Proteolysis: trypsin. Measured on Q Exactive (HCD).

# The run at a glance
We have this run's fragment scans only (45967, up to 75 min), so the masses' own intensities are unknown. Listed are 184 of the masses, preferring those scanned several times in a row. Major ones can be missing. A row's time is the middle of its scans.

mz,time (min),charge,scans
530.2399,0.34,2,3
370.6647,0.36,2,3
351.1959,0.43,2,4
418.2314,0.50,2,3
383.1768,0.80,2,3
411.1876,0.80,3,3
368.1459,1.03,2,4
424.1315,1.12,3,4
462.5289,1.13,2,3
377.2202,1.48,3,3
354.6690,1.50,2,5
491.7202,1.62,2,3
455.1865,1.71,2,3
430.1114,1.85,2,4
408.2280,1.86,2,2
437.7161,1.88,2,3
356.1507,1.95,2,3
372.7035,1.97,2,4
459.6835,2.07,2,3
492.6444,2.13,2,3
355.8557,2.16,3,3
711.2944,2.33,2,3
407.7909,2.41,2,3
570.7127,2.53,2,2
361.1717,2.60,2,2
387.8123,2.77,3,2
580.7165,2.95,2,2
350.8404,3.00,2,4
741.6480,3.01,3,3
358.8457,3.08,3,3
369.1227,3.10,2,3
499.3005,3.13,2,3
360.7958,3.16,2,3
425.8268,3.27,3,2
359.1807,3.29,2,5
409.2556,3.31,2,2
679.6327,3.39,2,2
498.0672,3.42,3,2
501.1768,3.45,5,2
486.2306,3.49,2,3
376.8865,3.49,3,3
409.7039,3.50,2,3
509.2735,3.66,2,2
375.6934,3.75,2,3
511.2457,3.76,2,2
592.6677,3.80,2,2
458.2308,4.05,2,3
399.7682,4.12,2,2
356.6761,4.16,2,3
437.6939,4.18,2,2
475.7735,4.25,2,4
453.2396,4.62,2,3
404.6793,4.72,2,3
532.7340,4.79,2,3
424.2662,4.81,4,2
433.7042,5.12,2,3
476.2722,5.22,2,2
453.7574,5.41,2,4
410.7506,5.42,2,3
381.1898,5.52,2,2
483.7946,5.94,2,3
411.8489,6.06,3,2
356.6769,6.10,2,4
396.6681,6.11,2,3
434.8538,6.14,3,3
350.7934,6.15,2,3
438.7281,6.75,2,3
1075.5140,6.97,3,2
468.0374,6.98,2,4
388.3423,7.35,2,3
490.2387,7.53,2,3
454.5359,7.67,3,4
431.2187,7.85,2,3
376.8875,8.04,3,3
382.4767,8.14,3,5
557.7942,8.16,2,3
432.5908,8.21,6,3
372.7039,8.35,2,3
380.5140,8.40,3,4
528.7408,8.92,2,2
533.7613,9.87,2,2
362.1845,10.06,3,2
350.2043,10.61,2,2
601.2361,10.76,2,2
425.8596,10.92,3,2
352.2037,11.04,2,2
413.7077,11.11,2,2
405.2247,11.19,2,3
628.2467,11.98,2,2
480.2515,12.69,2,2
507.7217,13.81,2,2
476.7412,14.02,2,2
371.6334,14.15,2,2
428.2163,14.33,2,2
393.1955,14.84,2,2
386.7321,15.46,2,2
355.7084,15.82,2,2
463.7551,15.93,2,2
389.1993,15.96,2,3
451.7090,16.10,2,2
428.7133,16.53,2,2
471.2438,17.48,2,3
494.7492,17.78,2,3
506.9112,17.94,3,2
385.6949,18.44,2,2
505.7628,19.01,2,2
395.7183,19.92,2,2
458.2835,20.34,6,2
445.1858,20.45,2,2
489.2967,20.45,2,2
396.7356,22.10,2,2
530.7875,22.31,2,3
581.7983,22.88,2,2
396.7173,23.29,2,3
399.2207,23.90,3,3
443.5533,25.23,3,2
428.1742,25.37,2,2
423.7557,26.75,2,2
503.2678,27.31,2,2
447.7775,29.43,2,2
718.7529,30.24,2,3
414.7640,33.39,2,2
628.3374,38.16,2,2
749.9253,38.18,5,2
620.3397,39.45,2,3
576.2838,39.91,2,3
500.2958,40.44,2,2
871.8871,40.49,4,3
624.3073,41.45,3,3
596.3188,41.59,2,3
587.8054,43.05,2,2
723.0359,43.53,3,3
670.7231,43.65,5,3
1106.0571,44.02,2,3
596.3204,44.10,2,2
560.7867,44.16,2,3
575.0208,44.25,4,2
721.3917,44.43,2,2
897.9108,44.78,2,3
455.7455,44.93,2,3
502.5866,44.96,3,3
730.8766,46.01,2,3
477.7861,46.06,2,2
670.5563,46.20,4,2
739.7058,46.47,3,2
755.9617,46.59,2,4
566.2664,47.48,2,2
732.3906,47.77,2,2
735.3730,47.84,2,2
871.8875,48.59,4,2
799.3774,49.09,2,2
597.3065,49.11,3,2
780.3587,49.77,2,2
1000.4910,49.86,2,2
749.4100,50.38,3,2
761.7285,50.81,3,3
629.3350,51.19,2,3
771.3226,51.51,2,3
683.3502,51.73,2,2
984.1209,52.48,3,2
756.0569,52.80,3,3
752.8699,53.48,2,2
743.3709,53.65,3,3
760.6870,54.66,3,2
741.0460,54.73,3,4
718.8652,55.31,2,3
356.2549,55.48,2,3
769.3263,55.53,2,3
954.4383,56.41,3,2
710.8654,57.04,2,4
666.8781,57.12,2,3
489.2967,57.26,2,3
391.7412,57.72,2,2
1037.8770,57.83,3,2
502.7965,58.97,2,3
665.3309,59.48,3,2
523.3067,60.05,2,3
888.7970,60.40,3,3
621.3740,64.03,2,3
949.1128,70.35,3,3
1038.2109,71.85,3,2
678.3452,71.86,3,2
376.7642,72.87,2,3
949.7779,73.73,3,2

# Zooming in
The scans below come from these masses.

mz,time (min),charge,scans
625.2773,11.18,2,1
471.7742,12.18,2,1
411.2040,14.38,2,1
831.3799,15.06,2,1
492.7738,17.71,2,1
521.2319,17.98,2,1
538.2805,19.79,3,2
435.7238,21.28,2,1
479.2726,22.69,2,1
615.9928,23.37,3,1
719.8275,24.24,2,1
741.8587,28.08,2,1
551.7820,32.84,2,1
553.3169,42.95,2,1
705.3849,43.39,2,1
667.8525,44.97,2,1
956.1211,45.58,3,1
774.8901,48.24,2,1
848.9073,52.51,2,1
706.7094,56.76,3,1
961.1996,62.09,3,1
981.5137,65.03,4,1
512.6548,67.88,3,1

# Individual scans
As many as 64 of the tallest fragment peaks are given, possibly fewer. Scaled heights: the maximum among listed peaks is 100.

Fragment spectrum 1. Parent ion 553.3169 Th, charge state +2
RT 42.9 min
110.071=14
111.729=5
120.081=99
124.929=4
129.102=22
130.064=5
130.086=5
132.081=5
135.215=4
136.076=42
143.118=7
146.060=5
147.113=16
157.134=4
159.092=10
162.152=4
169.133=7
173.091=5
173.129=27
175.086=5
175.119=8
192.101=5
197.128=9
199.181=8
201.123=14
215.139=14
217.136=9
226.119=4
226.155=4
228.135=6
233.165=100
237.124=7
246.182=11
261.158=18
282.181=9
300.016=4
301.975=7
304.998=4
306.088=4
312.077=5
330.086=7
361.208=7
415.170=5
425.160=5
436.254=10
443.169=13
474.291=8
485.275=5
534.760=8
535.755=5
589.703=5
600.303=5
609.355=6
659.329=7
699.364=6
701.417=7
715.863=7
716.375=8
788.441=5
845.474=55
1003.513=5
What each peak is:
120.08,imm(F)
129.10,y1-H2O
130.09,y1-NH3
147.11,y1
228.14,GGI internal
233.17,a2
246.18,y2
261.16,b2
361.21,y3
474.29,y4
701.42,y7
788.44,y8
845.47,y9
Match: FIGSGGILDVK, 99%

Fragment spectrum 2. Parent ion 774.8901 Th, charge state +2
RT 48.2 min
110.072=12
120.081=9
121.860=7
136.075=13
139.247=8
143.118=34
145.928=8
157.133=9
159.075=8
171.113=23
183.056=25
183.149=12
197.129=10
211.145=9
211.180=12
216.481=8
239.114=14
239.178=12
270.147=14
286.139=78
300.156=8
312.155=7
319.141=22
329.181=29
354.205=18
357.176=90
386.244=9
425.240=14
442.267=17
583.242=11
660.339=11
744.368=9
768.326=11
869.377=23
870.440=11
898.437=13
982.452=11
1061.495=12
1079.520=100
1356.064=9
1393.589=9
What each peak is:
110.07,imm(H)
136.08,imm(Y)
143.12,a2
159.08,TG internal
171.11,b2
183.15,LP-CO internal
211.15,LP internal
239.11,TH internal
286.14,b3
300.16,IDA internal
319.14,y2
329.18,a4
357.18,b4
583.24,y4
768.33,y6
869.38,y7
982.45,y8
1061.50,y9-H2O
1079.52,y9
Match: GIDALPLTGQYTHY, 99%

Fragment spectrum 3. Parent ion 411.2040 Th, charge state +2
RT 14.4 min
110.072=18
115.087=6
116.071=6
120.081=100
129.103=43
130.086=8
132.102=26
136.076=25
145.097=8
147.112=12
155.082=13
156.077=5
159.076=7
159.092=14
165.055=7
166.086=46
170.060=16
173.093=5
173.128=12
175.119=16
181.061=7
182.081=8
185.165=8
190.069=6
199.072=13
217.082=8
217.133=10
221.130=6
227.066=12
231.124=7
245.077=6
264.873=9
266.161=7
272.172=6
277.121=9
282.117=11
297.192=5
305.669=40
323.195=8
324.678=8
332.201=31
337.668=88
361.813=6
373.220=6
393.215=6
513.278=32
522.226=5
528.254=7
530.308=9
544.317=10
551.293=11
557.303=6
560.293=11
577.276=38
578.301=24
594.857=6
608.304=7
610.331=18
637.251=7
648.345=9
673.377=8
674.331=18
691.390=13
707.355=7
What each peak is:
120.08,imm(F)
175.12,y1
217.13,a2
272.17,y2
305.67,y6-CH4SO 2+
337.67,y6 2+
373.22,y3
513.28,y5-CH4SO
577.28,y5
610.33,y6-CH4SO
674.33,y6
Match: FPGM[+15.9949]TPR, 99%

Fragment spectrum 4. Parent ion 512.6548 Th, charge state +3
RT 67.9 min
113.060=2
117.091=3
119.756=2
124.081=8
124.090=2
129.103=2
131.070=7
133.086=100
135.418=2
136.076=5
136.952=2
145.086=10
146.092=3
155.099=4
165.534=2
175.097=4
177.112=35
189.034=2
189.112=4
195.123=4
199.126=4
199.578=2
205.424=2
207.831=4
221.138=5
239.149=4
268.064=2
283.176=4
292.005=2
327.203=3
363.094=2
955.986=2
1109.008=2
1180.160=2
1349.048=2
What each peak is: no ion series assigned
Match: no reliable match

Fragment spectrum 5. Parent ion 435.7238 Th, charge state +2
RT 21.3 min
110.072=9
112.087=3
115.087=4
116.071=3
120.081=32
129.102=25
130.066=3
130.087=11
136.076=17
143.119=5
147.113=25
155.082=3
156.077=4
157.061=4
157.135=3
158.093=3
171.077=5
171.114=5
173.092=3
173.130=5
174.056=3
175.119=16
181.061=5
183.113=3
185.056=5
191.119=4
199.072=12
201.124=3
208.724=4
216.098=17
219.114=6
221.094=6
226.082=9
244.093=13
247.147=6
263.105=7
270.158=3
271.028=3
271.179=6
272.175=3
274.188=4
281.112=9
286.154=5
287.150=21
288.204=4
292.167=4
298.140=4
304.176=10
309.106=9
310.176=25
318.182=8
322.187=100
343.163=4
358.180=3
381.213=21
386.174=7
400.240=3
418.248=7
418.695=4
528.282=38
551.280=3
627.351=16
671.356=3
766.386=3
What each peak is:
120.08,imm(F)
129.10,y1-H2O
130.09,y1-NH3
136.08,imm(Y)
147.11,y1
216.10,a2
226.08,b2-H2O
244.09,b2
292.17,y2-H2O
310.18,y2
318.18,VFA internal
343.16,b3
381.21,y3
528.28,y4
627.35,y5
Match: NEVFAYK, 98%

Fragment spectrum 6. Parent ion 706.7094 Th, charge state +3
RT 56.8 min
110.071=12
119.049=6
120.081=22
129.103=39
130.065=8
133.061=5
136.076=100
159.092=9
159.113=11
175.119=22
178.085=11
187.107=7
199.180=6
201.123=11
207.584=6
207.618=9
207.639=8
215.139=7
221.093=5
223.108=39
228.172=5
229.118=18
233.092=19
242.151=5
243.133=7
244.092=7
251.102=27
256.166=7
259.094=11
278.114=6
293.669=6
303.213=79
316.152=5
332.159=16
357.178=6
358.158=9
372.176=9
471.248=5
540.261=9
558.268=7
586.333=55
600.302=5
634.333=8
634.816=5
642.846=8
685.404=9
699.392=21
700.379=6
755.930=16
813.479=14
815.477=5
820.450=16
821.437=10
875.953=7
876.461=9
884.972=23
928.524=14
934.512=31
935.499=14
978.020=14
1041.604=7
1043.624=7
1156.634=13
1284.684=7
What each peak is:
136.08,imm(Y)
159.11,SV-CO internal
175.12,y1
187.11,SV internal
201.12,VE-CO internal
215.14,EL-CO internal
223.11,a2
228.17,KV internal
229.12,VE internal
233.09,b2-H2O
242.15,IQ internal
243.13,EL internal
244.09,QD internal
251.10,b2
259.09,EE internal
293.67,y5 2+
303.21,y2
316.15,SVE internal
332.16,b3-H2O
357.18,IQD internal
358.16,VEE internal
372.18,EEL internal
471.25,VEEL internal
586.33,y5
634.33,y11-NH3 2+
642.85,y11 2+
685.40,y6
699.39,y12 2+
755.93,y13 2+
813.48,y7
820.45,y14 2+
875.95,y15-H2O 2+
876.46,y15-NH3 2+
884.97,y15 2+
928.52,y8
934.51,y16 2+
978.02,y17 2+
1041.60,y9
1156.63,y10
1284.68,y11
Match: YSVEELIQDLDKVPADKR, 99%

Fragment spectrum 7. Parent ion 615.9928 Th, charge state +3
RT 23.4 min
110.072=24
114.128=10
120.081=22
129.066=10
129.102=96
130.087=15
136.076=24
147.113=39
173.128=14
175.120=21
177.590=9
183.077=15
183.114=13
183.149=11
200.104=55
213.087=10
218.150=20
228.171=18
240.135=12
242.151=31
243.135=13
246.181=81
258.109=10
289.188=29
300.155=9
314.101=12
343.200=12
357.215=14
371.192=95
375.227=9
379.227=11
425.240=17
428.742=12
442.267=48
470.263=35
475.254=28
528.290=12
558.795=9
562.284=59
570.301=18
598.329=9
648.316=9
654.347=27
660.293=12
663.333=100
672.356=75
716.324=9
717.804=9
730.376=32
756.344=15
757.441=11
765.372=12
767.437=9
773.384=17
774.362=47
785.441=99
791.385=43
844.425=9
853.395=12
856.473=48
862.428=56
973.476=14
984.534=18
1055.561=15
What each peak is:
129.10,y1-H2O
130.09,y1-NH3
147.11,y1
200.10,AQ internal
218.15,y2
258.11,GEA internal
289.19,y3
428.74,b8 2+
475.25,y5
528.29,b10 2+
562.28,y6
654.35,b6-H2O
663.33,y7
672.36,b6
757.44,a7
767.44,b7-H2O
773.38,y8-H2O
774.36,y8-NH3
785.44,b7
791.39,y8
844.43,y9-H2O
856.47,b8
862.43,y9
984.53,b9
Match: KLVDDTIAQAQTSGEAAK, 99%

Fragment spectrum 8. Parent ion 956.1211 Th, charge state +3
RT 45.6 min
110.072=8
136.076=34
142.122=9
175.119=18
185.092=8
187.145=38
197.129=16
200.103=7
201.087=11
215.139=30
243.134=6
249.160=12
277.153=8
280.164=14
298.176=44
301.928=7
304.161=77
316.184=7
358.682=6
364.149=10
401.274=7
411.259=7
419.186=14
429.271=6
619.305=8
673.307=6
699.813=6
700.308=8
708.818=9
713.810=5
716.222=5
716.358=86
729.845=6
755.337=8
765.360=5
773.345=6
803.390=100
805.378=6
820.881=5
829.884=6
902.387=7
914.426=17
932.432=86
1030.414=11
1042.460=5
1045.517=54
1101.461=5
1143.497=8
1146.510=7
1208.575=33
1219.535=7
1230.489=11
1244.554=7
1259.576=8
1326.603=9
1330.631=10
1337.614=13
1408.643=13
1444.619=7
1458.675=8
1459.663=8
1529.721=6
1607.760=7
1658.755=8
What each peak is:
110.07,imm(H)
136.08,imm(Y)
175.12,y1
185.09,SP internal
187.15,a2
197.13,b2-H2O
200.10,AQ internal
201.09,AE internal
215.14,b2
243.13,LE internal
249.16,YL-CO internal
277.15,YL internal
298.18,b3-H2O
304.16,y2
316.18,b3
358.68,y6 2+
364.15,AEY internal
401.27,a4
411.26,b4-H2O
419.19,y3
429.27,b4
619.31,y5
716.36,y6
729.85,b14 2+
765.36,b15 2+
803.39,y7
820.88,b16-H2O 2+
829.88,b16 2+
914.43,y8-H2O
932.43,y8
1045.52,y9
1208.58,y10
1219.54,y22 2+
1259.58,b12
1326.60,y24 2+
1330.63,b13
1337.61,y11
1408.64,y12
1458.68,b14
1529.72,b15
1607.76,y14
1658.76,b16
Match: ITTLSDSGEHFAAQAEYLESPSIDER, 99%

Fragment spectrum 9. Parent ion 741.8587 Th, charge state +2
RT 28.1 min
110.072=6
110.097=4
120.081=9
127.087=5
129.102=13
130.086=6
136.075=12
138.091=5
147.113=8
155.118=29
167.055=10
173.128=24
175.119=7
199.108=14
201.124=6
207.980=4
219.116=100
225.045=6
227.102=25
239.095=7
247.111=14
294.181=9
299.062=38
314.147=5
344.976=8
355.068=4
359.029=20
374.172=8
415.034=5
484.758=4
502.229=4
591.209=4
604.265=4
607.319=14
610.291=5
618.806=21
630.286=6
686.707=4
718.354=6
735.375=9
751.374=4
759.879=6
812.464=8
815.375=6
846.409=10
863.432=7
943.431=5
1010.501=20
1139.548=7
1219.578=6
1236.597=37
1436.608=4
What each peak is:
120.08,imm(F)
129.10,y1-H2O
130.09,y1-NH3
147.11,y1
199.11,PE-CO internal
219.12,a2
227.10,PE internal
247.11,b2
294.18,y2
314.15,QQG internal
374.17,PEF internal
502.23,PEFQ internal
607.32,y5
610.29,y10-NH3 2+
618.81,y10 2+
630.29,PEFQQ internal
718.35,y6-NH3
735.38,y6
846.41,y7-NH3
863.43,y7
1010.50,y8
1139.55,y9
1219.58,y10-NH3
1236.60,y10
Match: M[+15.9949]VPEFQQGQQFK, 99%

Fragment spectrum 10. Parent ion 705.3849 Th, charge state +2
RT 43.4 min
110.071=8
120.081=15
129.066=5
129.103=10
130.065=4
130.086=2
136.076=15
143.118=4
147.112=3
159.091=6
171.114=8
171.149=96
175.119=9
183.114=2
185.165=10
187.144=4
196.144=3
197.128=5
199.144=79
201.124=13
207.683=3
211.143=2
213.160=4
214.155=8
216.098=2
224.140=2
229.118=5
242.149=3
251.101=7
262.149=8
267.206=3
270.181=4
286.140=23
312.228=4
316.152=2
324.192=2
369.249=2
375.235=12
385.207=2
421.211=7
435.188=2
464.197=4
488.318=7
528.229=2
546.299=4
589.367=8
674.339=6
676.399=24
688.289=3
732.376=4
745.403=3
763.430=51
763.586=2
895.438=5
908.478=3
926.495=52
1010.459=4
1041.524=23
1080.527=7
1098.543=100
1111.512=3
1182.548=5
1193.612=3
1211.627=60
What each peak is:
136.08,imm(Y)
143.12,IG-CO internal
171.11,IG internal
171.15,a2
175.12,y1
183.11,LS-H2O internal
185.17,VI-CO internal
199.14,b2
201.12,LS internal
213.16,VI internal
251.10,YS internal
262.15,y2
270.18,VIG internal
286.14,IGD internal
312.23,b3
369.25,b4
375.24,y3
385.21,VIGD internal
488.32,y4
589.37,y5
676.40,y6
763.43,y7
908.48,y8-H2O
926.50,y8
1041.52,y9
1080.53,y10-H2O
1098.54,y10
1193.61,y11-H2O
1211.63,y11
Match: VVIGDYSSTILSR, 99%

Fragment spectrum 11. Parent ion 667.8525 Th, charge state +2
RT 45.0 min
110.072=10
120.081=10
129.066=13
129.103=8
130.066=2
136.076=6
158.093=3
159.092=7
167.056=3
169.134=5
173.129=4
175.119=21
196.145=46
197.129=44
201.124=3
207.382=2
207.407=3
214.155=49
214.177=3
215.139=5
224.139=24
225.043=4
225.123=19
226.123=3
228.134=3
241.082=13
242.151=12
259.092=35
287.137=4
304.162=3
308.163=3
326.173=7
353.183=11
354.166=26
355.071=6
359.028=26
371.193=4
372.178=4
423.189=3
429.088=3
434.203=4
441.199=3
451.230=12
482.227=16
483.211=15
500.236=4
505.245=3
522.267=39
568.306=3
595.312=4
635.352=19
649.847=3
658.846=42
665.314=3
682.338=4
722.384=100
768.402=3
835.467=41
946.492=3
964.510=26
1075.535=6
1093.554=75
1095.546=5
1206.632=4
What each peak is:
120.08,imm(F)
158.09,y1-NH3
173.13,IS-CO internal
175.12,y1
201.12,IS internal
214.16,a2
224.14,b2-H2O
225.12,b2-NH3
241.08,EE-H2O internal
242.15,b2
259.09,EE internal
287.14,y2-NH3
304.16,y2
353.18,b3-H2O
354.17,b3-NH3
371.19,b3
372.18,IEE internal
434.20,y3-NH3
451.23,y3
482.23,b4-H2O
483.21,b4-NH3
500.24,b4
505.25,y4-NH3
522.27,y4
595.31,b5-H2O
635.35,y5
658.85,precursor-H2O 2+
682.34,b6-H2O
722.38,y6
835.47,y7
946.49,y8-H2O
964.51,y8
1075.54,y9-H2O
1093.55,y9
1206.63,y10
Match: QIEEISIAFER, 99%

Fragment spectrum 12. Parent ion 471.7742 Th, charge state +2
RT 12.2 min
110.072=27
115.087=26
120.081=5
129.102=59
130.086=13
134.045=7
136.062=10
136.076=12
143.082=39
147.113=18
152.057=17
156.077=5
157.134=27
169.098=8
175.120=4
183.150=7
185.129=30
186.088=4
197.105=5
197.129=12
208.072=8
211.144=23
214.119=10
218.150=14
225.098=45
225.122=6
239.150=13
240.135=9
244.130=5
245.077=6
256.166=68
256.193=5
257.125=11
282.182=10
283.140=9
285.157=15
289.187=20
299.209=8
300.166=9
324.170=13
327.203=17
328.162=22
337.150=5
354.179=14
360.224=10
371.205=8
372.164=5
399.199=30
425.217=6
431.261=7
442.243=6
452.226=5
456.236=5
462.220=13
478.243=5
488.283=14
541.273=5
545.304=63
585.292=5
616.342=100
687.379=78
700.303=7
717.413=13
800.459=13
What each peak is:
115.09,a2
129.10,y1-H2O
130.09,y1-NH3
143.08,b2
147.11,y1
157.13,AL-CO internal
185.13,AL internal
186.09,AGG internal
214.12,AAA internal
218.15,y2
256.17,b3
257.13,AAGG internal
285.16,AAAA internal
289.19,y3
299.21,a4
327.20,b4
360.22,y4
431.26,y5
488.28,y6
545.30,y7
616.34,y8
687.38,y9
800.46,y10
Match: AALAAGGAAAAK, 99%

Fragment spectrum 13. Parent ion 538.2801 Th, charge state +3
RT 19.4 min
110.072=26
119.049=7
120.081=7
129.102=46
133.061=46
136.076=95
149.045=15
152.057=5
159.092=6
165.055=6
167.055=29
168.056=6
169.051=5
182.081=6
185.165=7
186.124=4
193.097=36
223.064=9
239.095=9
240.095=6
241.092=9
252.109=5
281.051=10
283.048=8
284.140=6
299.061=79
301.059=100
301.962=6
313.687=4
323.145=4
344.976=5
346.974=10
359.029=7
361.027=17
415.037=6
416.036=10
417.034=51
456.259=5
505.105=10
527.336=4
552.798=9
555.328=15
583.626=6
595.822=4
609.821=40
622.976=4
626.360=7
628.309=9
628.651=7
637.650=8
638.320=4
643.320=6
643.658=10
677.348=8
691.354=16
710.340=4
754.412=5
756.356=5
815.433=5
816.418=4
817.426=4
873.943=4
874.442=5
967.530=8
What each peak is:
110.07,imm(H)
133.06,y1
136.08,imm(Y)
186.12,b2
313.69,b7 2+
323.15,AHN internal
456.26,b5
552.80,b13 2+
555.33,b6
609.82,b14 2+
626.36,b7
691.35,b15 2+
754.41,b9
967.53,b12
Match: KGGVNVAAGAAAHNYVN, 99%

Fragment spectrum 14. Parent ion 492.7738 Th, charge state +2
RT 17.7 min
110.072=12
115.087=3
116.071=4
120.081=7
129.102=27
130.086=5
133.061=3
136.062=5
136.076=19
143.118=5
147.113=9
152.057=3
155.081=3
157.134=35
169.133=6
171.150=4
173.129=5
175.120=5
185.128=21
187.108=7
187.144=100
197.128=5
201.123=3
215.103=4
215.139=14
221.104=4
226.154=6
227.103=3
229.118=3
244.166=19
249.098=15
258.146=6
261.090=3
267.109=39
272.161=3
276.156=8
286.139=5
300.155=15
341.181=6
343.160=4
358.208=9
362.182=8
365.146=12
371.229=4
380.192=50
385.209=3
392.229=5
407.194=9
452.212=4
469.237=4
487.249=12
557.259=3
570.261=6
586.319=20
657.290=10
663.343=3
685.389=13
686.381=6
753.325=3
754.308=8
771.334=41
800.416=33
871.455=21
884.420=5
What each peak is:
129.10,y1-H2O
130.09,y1-NH3
147.11,y1
157.13,a2
185.13,b2
226.15,y2-H2O
244.17,y2
272.16,a3
286.14,ADV internal
300.16,b3
341.18,y3-NH3
343.16,VEN internal
358.21,y3
385.21,ADVV internal
469.24,y4-H2O
487.25,y4
586.32,y5
685.39,y6
800.42,y7
871.46,y8
Match: IADVVENPK, 99%
Probably mixed in: TLNSYMEK [z=2] - b2 215.14, y2 276.16, y3 407.19, y4 570.26, y5 657.29, y6 771.33, y7 884.42

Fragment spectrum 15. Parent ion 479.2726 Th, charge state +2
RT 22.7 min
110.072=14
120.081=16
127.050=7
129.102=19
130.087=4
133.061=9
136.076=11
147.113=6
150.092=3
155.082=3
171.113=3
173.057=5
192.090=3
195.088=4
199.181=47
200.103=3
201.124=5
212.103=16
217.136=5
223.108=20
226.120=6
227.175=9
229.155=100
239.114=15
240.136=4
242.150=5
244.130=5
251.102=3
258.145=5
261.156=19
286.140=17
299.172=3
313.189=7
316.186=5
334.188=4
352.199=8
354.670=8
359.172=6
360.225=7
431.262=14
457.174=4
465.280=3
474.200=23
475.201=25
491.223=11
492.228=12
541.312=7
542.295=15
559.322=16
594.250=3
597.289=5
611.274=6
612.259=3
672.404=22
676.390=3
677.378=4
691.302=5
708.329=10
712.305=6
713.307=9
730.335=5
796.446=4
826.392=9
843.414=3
What each peak is:
129.10,y1-H2O
130.09,y1-NH3
147.11,y1
173.06,b2
244.13,y2-NH3
258.15,a3
261.16,y2
286.14,b3
299.17,QAV internal
313.19,IQA internal
360.23,y3
431.26,y4
542.30,y5-NH3
559.32,y5
672.40,y6
Match: GDIIQAVNK, 99%

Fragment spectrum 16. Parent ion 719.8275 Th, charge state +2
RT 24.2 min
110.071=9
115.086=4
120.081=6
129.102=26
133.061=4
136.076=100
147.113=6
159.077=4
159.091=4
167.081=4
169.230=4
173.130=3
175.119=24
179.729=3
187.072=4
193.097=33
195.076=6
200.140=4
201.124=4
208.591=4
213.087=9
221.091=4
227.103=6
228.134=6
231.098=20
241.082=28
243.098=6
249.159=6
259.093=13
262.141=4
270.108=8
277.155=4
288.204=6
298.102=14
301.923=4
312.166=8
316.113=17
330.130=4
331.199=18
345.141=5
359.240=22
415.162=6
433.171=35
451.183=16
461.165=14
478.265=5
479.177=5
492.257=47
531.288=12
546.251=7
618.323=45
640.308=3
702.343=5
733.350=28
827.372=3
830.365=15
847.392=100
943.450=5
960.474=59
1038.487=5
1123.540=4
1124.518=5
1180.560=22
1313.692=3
What each peak is:
136.08,imm(Y)
159.08,EG-CO internal
175.12,y1
187.07,EG internal
193.10,GY-CO internal
200.14,IN-CO internal
221.09,GY internal
228.13,IN internal
231.10,a2
241.08,b2-H2O
249.16,YI-CO internal
259.09,b2
277.16,YI internal
288.20,y2
298.10,b3-H2O
316.11,b3
359.24,y3
451.18,a4
461.17,b4-H2O
479.18,b4
531.29,y5
618.32,y6
733.35,y7
830.37,y8-NH3
847.39,y8
943.45,y9-NH3
960.47,y9
1123.54,y10
1180.56,y11
Match: EEGYINDSGDAIR, 99%

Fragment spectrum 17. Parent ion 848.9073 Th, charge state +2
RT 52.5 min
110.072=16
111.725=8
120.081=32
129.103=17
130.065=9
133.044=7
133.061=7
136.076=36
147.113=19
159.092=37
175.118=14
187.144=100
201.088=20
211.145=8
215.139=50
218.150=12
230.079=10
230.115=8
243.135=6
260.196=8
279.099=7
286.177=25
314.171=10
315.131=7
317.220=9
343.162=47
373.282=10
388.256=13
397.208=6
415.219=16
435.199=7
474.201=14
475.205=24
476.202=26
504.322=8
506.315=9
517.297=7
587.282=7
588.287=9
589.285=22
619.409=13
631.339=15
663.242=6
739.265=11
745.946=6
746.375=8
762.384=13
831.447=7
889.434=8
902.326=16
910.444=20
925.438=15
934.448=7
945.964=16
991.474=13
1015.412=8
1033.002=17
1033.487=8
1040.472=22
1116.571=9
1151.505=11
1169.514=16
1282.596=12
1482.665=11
What each peak is:
129.10,y1-H2O
136.08,imm(Y)
147.11,y1
187.14,a2
201.09,AE internal
215.14,b2
218.15,y2
243.14,EL internal
279.10,DY internal
286.18,b3
314.17,IAE internal
315.13,NEA internal
317.22,y3
388.26,y4
397.21,b4-H2O
415.22,b4
517.30,y5
631.34,y6
762.38,y7
925.44,y8
1040.47,y9
1151.51,y10-H2O
1169.51,y10
1282.60,y11
1482.67,y13
Match: TIAELEDYMNEAVAK, 99%

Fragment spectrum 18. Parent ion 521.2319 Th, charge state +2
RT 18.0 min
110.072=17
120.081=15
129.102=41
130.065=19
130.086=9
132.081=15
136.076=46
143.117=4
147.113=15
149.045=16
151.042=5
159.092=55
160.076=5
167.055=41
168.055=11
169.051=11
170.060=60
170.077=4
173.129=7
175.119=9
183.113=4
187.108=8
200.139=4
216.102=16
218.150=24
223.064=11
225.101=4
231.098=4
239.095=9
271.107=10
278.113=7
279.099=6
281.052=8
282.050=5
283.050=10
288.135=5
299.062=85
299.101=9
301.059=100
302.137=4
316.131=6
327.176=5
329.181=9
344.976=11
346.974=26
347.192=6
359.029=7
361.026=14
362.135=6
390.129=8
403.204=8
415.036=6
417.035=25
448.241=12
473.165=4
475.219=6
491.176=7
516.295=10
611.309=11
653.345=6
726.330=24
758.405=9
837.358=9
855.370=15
What each peak is:
129.10,y1-H2O
130.09,y1-NH3
136.08,imm(Y)
147.11,y1
159.09,imm(W)
200.14,y2-H2O
218.15,y2
288.14,a2
302.14,TEA internal
316.13,b2
329.18,y3-H2O
347.19,y3
448.24,y4
611.31,y5
726.33,y6
837.36,y7-H2O
855.37,y7
Match: WEDYTEAK, 99%

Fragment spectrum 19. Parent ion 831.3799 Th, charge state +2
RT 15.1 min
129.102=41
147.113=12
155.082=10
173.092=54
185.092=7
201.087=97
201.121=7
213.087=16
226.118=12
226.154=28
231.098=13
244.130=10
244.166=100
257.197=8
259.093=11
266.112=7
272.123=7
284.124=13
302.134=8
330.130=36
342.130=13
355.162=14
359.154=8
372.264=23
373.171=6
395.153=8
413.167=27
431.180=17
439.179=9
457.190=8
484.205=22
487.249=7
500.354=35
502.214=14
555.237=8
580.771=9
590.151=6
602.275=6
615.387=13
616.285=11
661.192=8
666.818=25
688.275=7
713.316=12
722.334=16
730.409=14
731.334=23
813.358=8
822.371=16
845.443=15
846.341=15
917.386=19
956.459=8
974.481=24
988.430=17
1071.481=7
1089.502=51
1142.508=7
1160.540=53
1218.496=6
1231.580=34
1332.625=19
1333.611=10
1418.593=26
What each peak is:
129.10,y1-H2O
147.11,y1
173.09,a2
201.09,b2
213.09,ET-H2O internal
226.15,y2-H2O
231.10,ET internal
244.13,DK internal
244.17,y2
257.20,KK internal
259.09,EE internal
302.13,a3
330.13,b3
359.15,DDK internal
372.26,y3
373.17,ETAA internal
413.17,b4-H2O
431.18,b4
484.21,b5-H2O
487.25,DDKK internal
500.35,y4
502.21,b5
555.24,b6-H2O
580.77,y10 2+
615.39,y5
616.29,y11 2+
666.82,y12 2+
688.28,b7
722.33,y13-H2O 2+
730.41,y6
731.33,y13 2+
822.37,precursor-H2O 2+
845.44,y7
956.46,y8-H2O
974.48,y8
1071.48,y9-H2O
1089.50,y9
1160.54,y10
1231.58,y11
1332.63,y12
1418.59,b13
Match: AEETAADEDDDKKPK, 99%

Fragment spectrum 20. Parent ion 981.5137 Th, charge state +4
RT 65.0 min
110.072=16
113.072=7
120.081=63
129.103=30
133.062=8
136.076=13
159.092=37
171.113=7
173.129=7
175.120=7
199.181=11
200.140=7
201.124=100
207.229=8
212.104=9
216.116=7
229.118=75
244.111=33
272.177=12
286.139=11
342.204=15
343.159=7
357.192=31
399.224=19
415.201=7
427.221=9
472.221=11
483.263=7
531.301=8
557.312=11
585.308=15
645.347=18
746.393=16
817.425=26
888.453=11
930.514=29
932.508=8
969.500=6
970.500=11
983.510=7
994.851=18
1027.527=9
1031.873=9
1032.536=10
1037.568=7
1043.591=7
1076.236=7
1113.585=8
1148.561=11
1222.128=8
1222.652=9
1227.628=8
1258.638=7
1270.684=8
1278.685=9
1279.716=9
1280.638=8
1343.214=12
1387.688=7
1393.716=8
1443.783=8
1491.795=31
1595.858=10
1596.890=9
What each peak is:
110.07,imm(H)
129.10,y1-H2O
159.09,imm(W)
171.11,IG internal
201.12,a2
212.10,GGP internal
216.12,GW-CO internal
229.12,b2
244.11,GW internal
342.20,b3
357.19,IGW internal
399.22,b4
415.20,WID internal
427.22,PTVE internal
472.22,GWID internal
531.30,y5
557.31,a5
585.31,b5
645.35,y7
746.39,y8
817.43,y9
930.51,y10
994.85,y28 3+
1043.59,y11
1113.59,y31 3+
1222.13,y23 2+
1278.69,y24 2+
1343.21,y25 2+
1491.80,y28 2+
1595.86,y16
Match: DIIGWIDQPTVELSNQLMHHPDINLILATGGPGMVK, 90%

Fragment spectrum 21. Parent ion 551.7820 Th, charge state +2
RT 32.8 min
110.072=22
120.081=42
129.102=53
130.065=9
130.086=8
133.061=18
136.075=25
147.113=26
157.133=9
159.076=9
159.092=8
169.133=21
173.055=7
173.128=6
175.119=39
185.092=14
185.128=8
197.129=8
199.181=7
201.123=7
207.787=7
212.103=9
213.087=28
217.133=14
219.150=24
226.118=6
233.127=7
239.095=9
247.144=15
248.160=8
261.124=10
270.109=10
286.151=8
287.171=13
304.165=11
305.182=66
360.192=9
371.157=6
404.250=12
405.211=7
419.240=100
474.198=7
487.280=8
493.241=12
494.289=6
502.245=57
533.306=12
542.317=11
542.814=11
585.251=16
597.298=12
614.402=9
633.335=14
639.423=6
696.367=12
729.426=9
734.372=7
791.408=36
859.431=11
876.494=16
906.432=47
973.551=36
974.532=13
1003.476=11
What each peak is:
120.08,imm(F)
169.13,a2
175.12,y1
197.13,b2
270.11,PDG internal
371.16,PDGT internal
419.24,y3
493.24,y9-H2O 2+
502.25,y9 2+
585.25,PDGTVD internal
633.34,y5
791.41,y7
906.43,y8
1003.48,y9
Match: VPDGTVDPFR, 99%

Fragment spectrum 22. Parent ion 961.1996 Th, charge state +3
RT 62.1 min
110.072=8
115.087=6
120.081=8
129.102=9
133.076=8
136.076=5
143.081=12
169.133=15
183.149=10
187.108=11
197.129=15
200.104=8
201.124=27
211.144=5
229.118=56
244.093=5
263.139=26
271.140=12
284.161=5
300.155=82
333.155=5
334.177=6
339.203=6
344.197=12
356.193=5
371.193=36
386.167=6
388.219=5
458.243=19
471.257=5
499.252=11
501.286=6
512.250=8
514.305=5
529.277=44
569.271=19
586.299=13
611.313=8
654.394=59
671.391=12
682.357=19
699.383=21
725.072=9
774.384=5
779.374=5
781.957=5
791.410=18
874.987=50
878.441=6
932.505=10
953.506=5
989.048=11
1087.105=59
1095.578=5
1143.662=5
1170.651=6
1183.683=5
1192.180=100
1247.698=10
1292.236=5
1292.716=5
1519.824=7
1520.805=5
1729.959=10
What each peak is:
115.09,AA-CO internal
143.08,AA internal
169.13,PV-CO internal
183.15,PI-CO internal
197.13,PV internal
200.10,AQ internal
201.12,a2
211.14,PI internal
229.12,b2
271.14,AAQ internal
300.16,b3
339.20,QPI internal
356.19,y3-NH3
371.19,b4
471.26,a5
499.25,b5
654.39,y6
781.96,y15 2+
874.99,y17 2+
932.51,y18 2+
953.51,y9
989.05,y19 2+
1087.11,y21 2+
1143.66,y22 2+
1192.18,y23 2+
1247.70,y24-NH3 2+
Match: DLAAQPIPVLDGELVGALRPSDAPLTPR, 90%

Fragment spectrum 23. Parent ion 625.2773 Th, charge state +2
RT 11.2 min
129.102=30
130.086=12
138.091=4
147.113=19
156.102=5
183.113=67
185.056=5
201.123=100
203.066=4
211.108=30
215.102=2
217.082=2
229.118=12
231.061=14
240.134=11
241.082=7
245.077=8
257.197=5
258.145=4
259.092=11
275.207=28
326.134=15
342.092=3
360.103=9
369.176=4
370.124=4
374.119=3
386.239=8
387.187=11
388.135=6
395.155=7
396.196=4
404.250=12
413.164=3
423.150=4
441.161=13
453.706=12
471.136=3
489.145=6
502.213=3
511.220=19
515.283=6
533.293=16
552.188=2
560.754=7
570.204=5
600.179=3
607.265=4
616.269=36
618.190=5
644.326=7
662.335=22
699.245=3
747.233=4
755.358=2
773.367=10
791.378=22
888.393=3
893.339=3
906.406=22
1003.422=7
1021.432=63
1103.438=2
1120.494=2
What each peak is:
129.10,y1-H2O
130.09,y1-NH3
147.11,y1
201.12,a2
203.07,DD-CO internal
211.11,b2-H2O
215.10,VD internal
217.08,DE-CO internal
229.12,b2
231.06,DD internal
240.13,EK-H2O internal
241.08,EE-H2O internal
245.08,DE internal
257.20,y2-H2O
258.15,EK internal
259.09,EE internal
275.21,y2
326.13,b3-H2O
342.09,DDE-H2O internal
360.10,DDE internal
370.12,EEE-H2O internal
374.12,DEE internal
386.24,y3-H2O
387.19,y6-H2O 2+
388.14,EEE internal
396.20,y6 2+
404.25,y3
441.16,b4-H2O
453.71,y7 2+
489.15,DDEE internal
502.21,y8-H2O 2+
511.22,y8 2+
515.28,y4-H2O
533.29,y4
560.75,y9 2+
570.20,b5-H2O
616.27,precursor-H2O 2+
644.33,y5-H2O
662.34,y5
699.25,b6-H2O
773.37,y6-H2O
791.38,y6
888.39,y7-H2O
906.41,y7
1003.42,y8-H2O
1021.43,y8
1103.44,b9
1120.49,y9
Match: EVDDEEEEKK, 99%

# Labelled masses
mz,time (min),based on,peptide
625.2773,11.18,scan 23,EVDDEEEEKK
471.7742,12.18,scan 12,AALAAGGAAAAK
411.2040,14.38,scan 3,FPGM[+15.9949]TPR
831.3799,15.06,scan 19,AEETAADEDDDKKPK
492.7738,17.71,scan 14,IADVVENPK
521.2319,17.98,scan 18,WEDYTEAK
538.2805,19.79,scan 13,KGGVNVAAGAAAHNYVN
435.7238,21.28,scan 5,NEVFAYK
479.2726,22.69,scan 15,GDIIQAVNK
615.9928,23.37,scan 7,KLVDDTIAQAQTSGEAAK
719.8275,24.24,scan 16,EEGYINDSGDAIR
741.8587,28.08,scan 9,M[+15.9949]VPEFQQGQQFK
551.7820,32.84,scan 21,VPDGTVDPFR
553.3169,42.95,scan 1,FIGSGGILDVK
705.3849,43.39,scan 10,VVIGDYSSTILSR
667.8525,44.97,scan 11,QIEEISIAFER
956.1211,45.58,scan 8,ITTLSDSGEHFAAQAEYLESPSIDER
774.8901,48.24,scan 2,GIDALPLTGQYTHY
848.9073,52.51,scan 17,TIAELEDYMNEAVAK
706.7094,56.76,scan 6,YSVEELIQDLDKVPADKR
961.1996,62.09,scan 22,DLAAQPIPVLDGELVGALRPSDAPLTPR
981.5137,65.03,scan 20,DIIGWIDQPTVELSNQLMHHPDINLILATGGPGMVK
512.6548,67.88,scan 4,unknown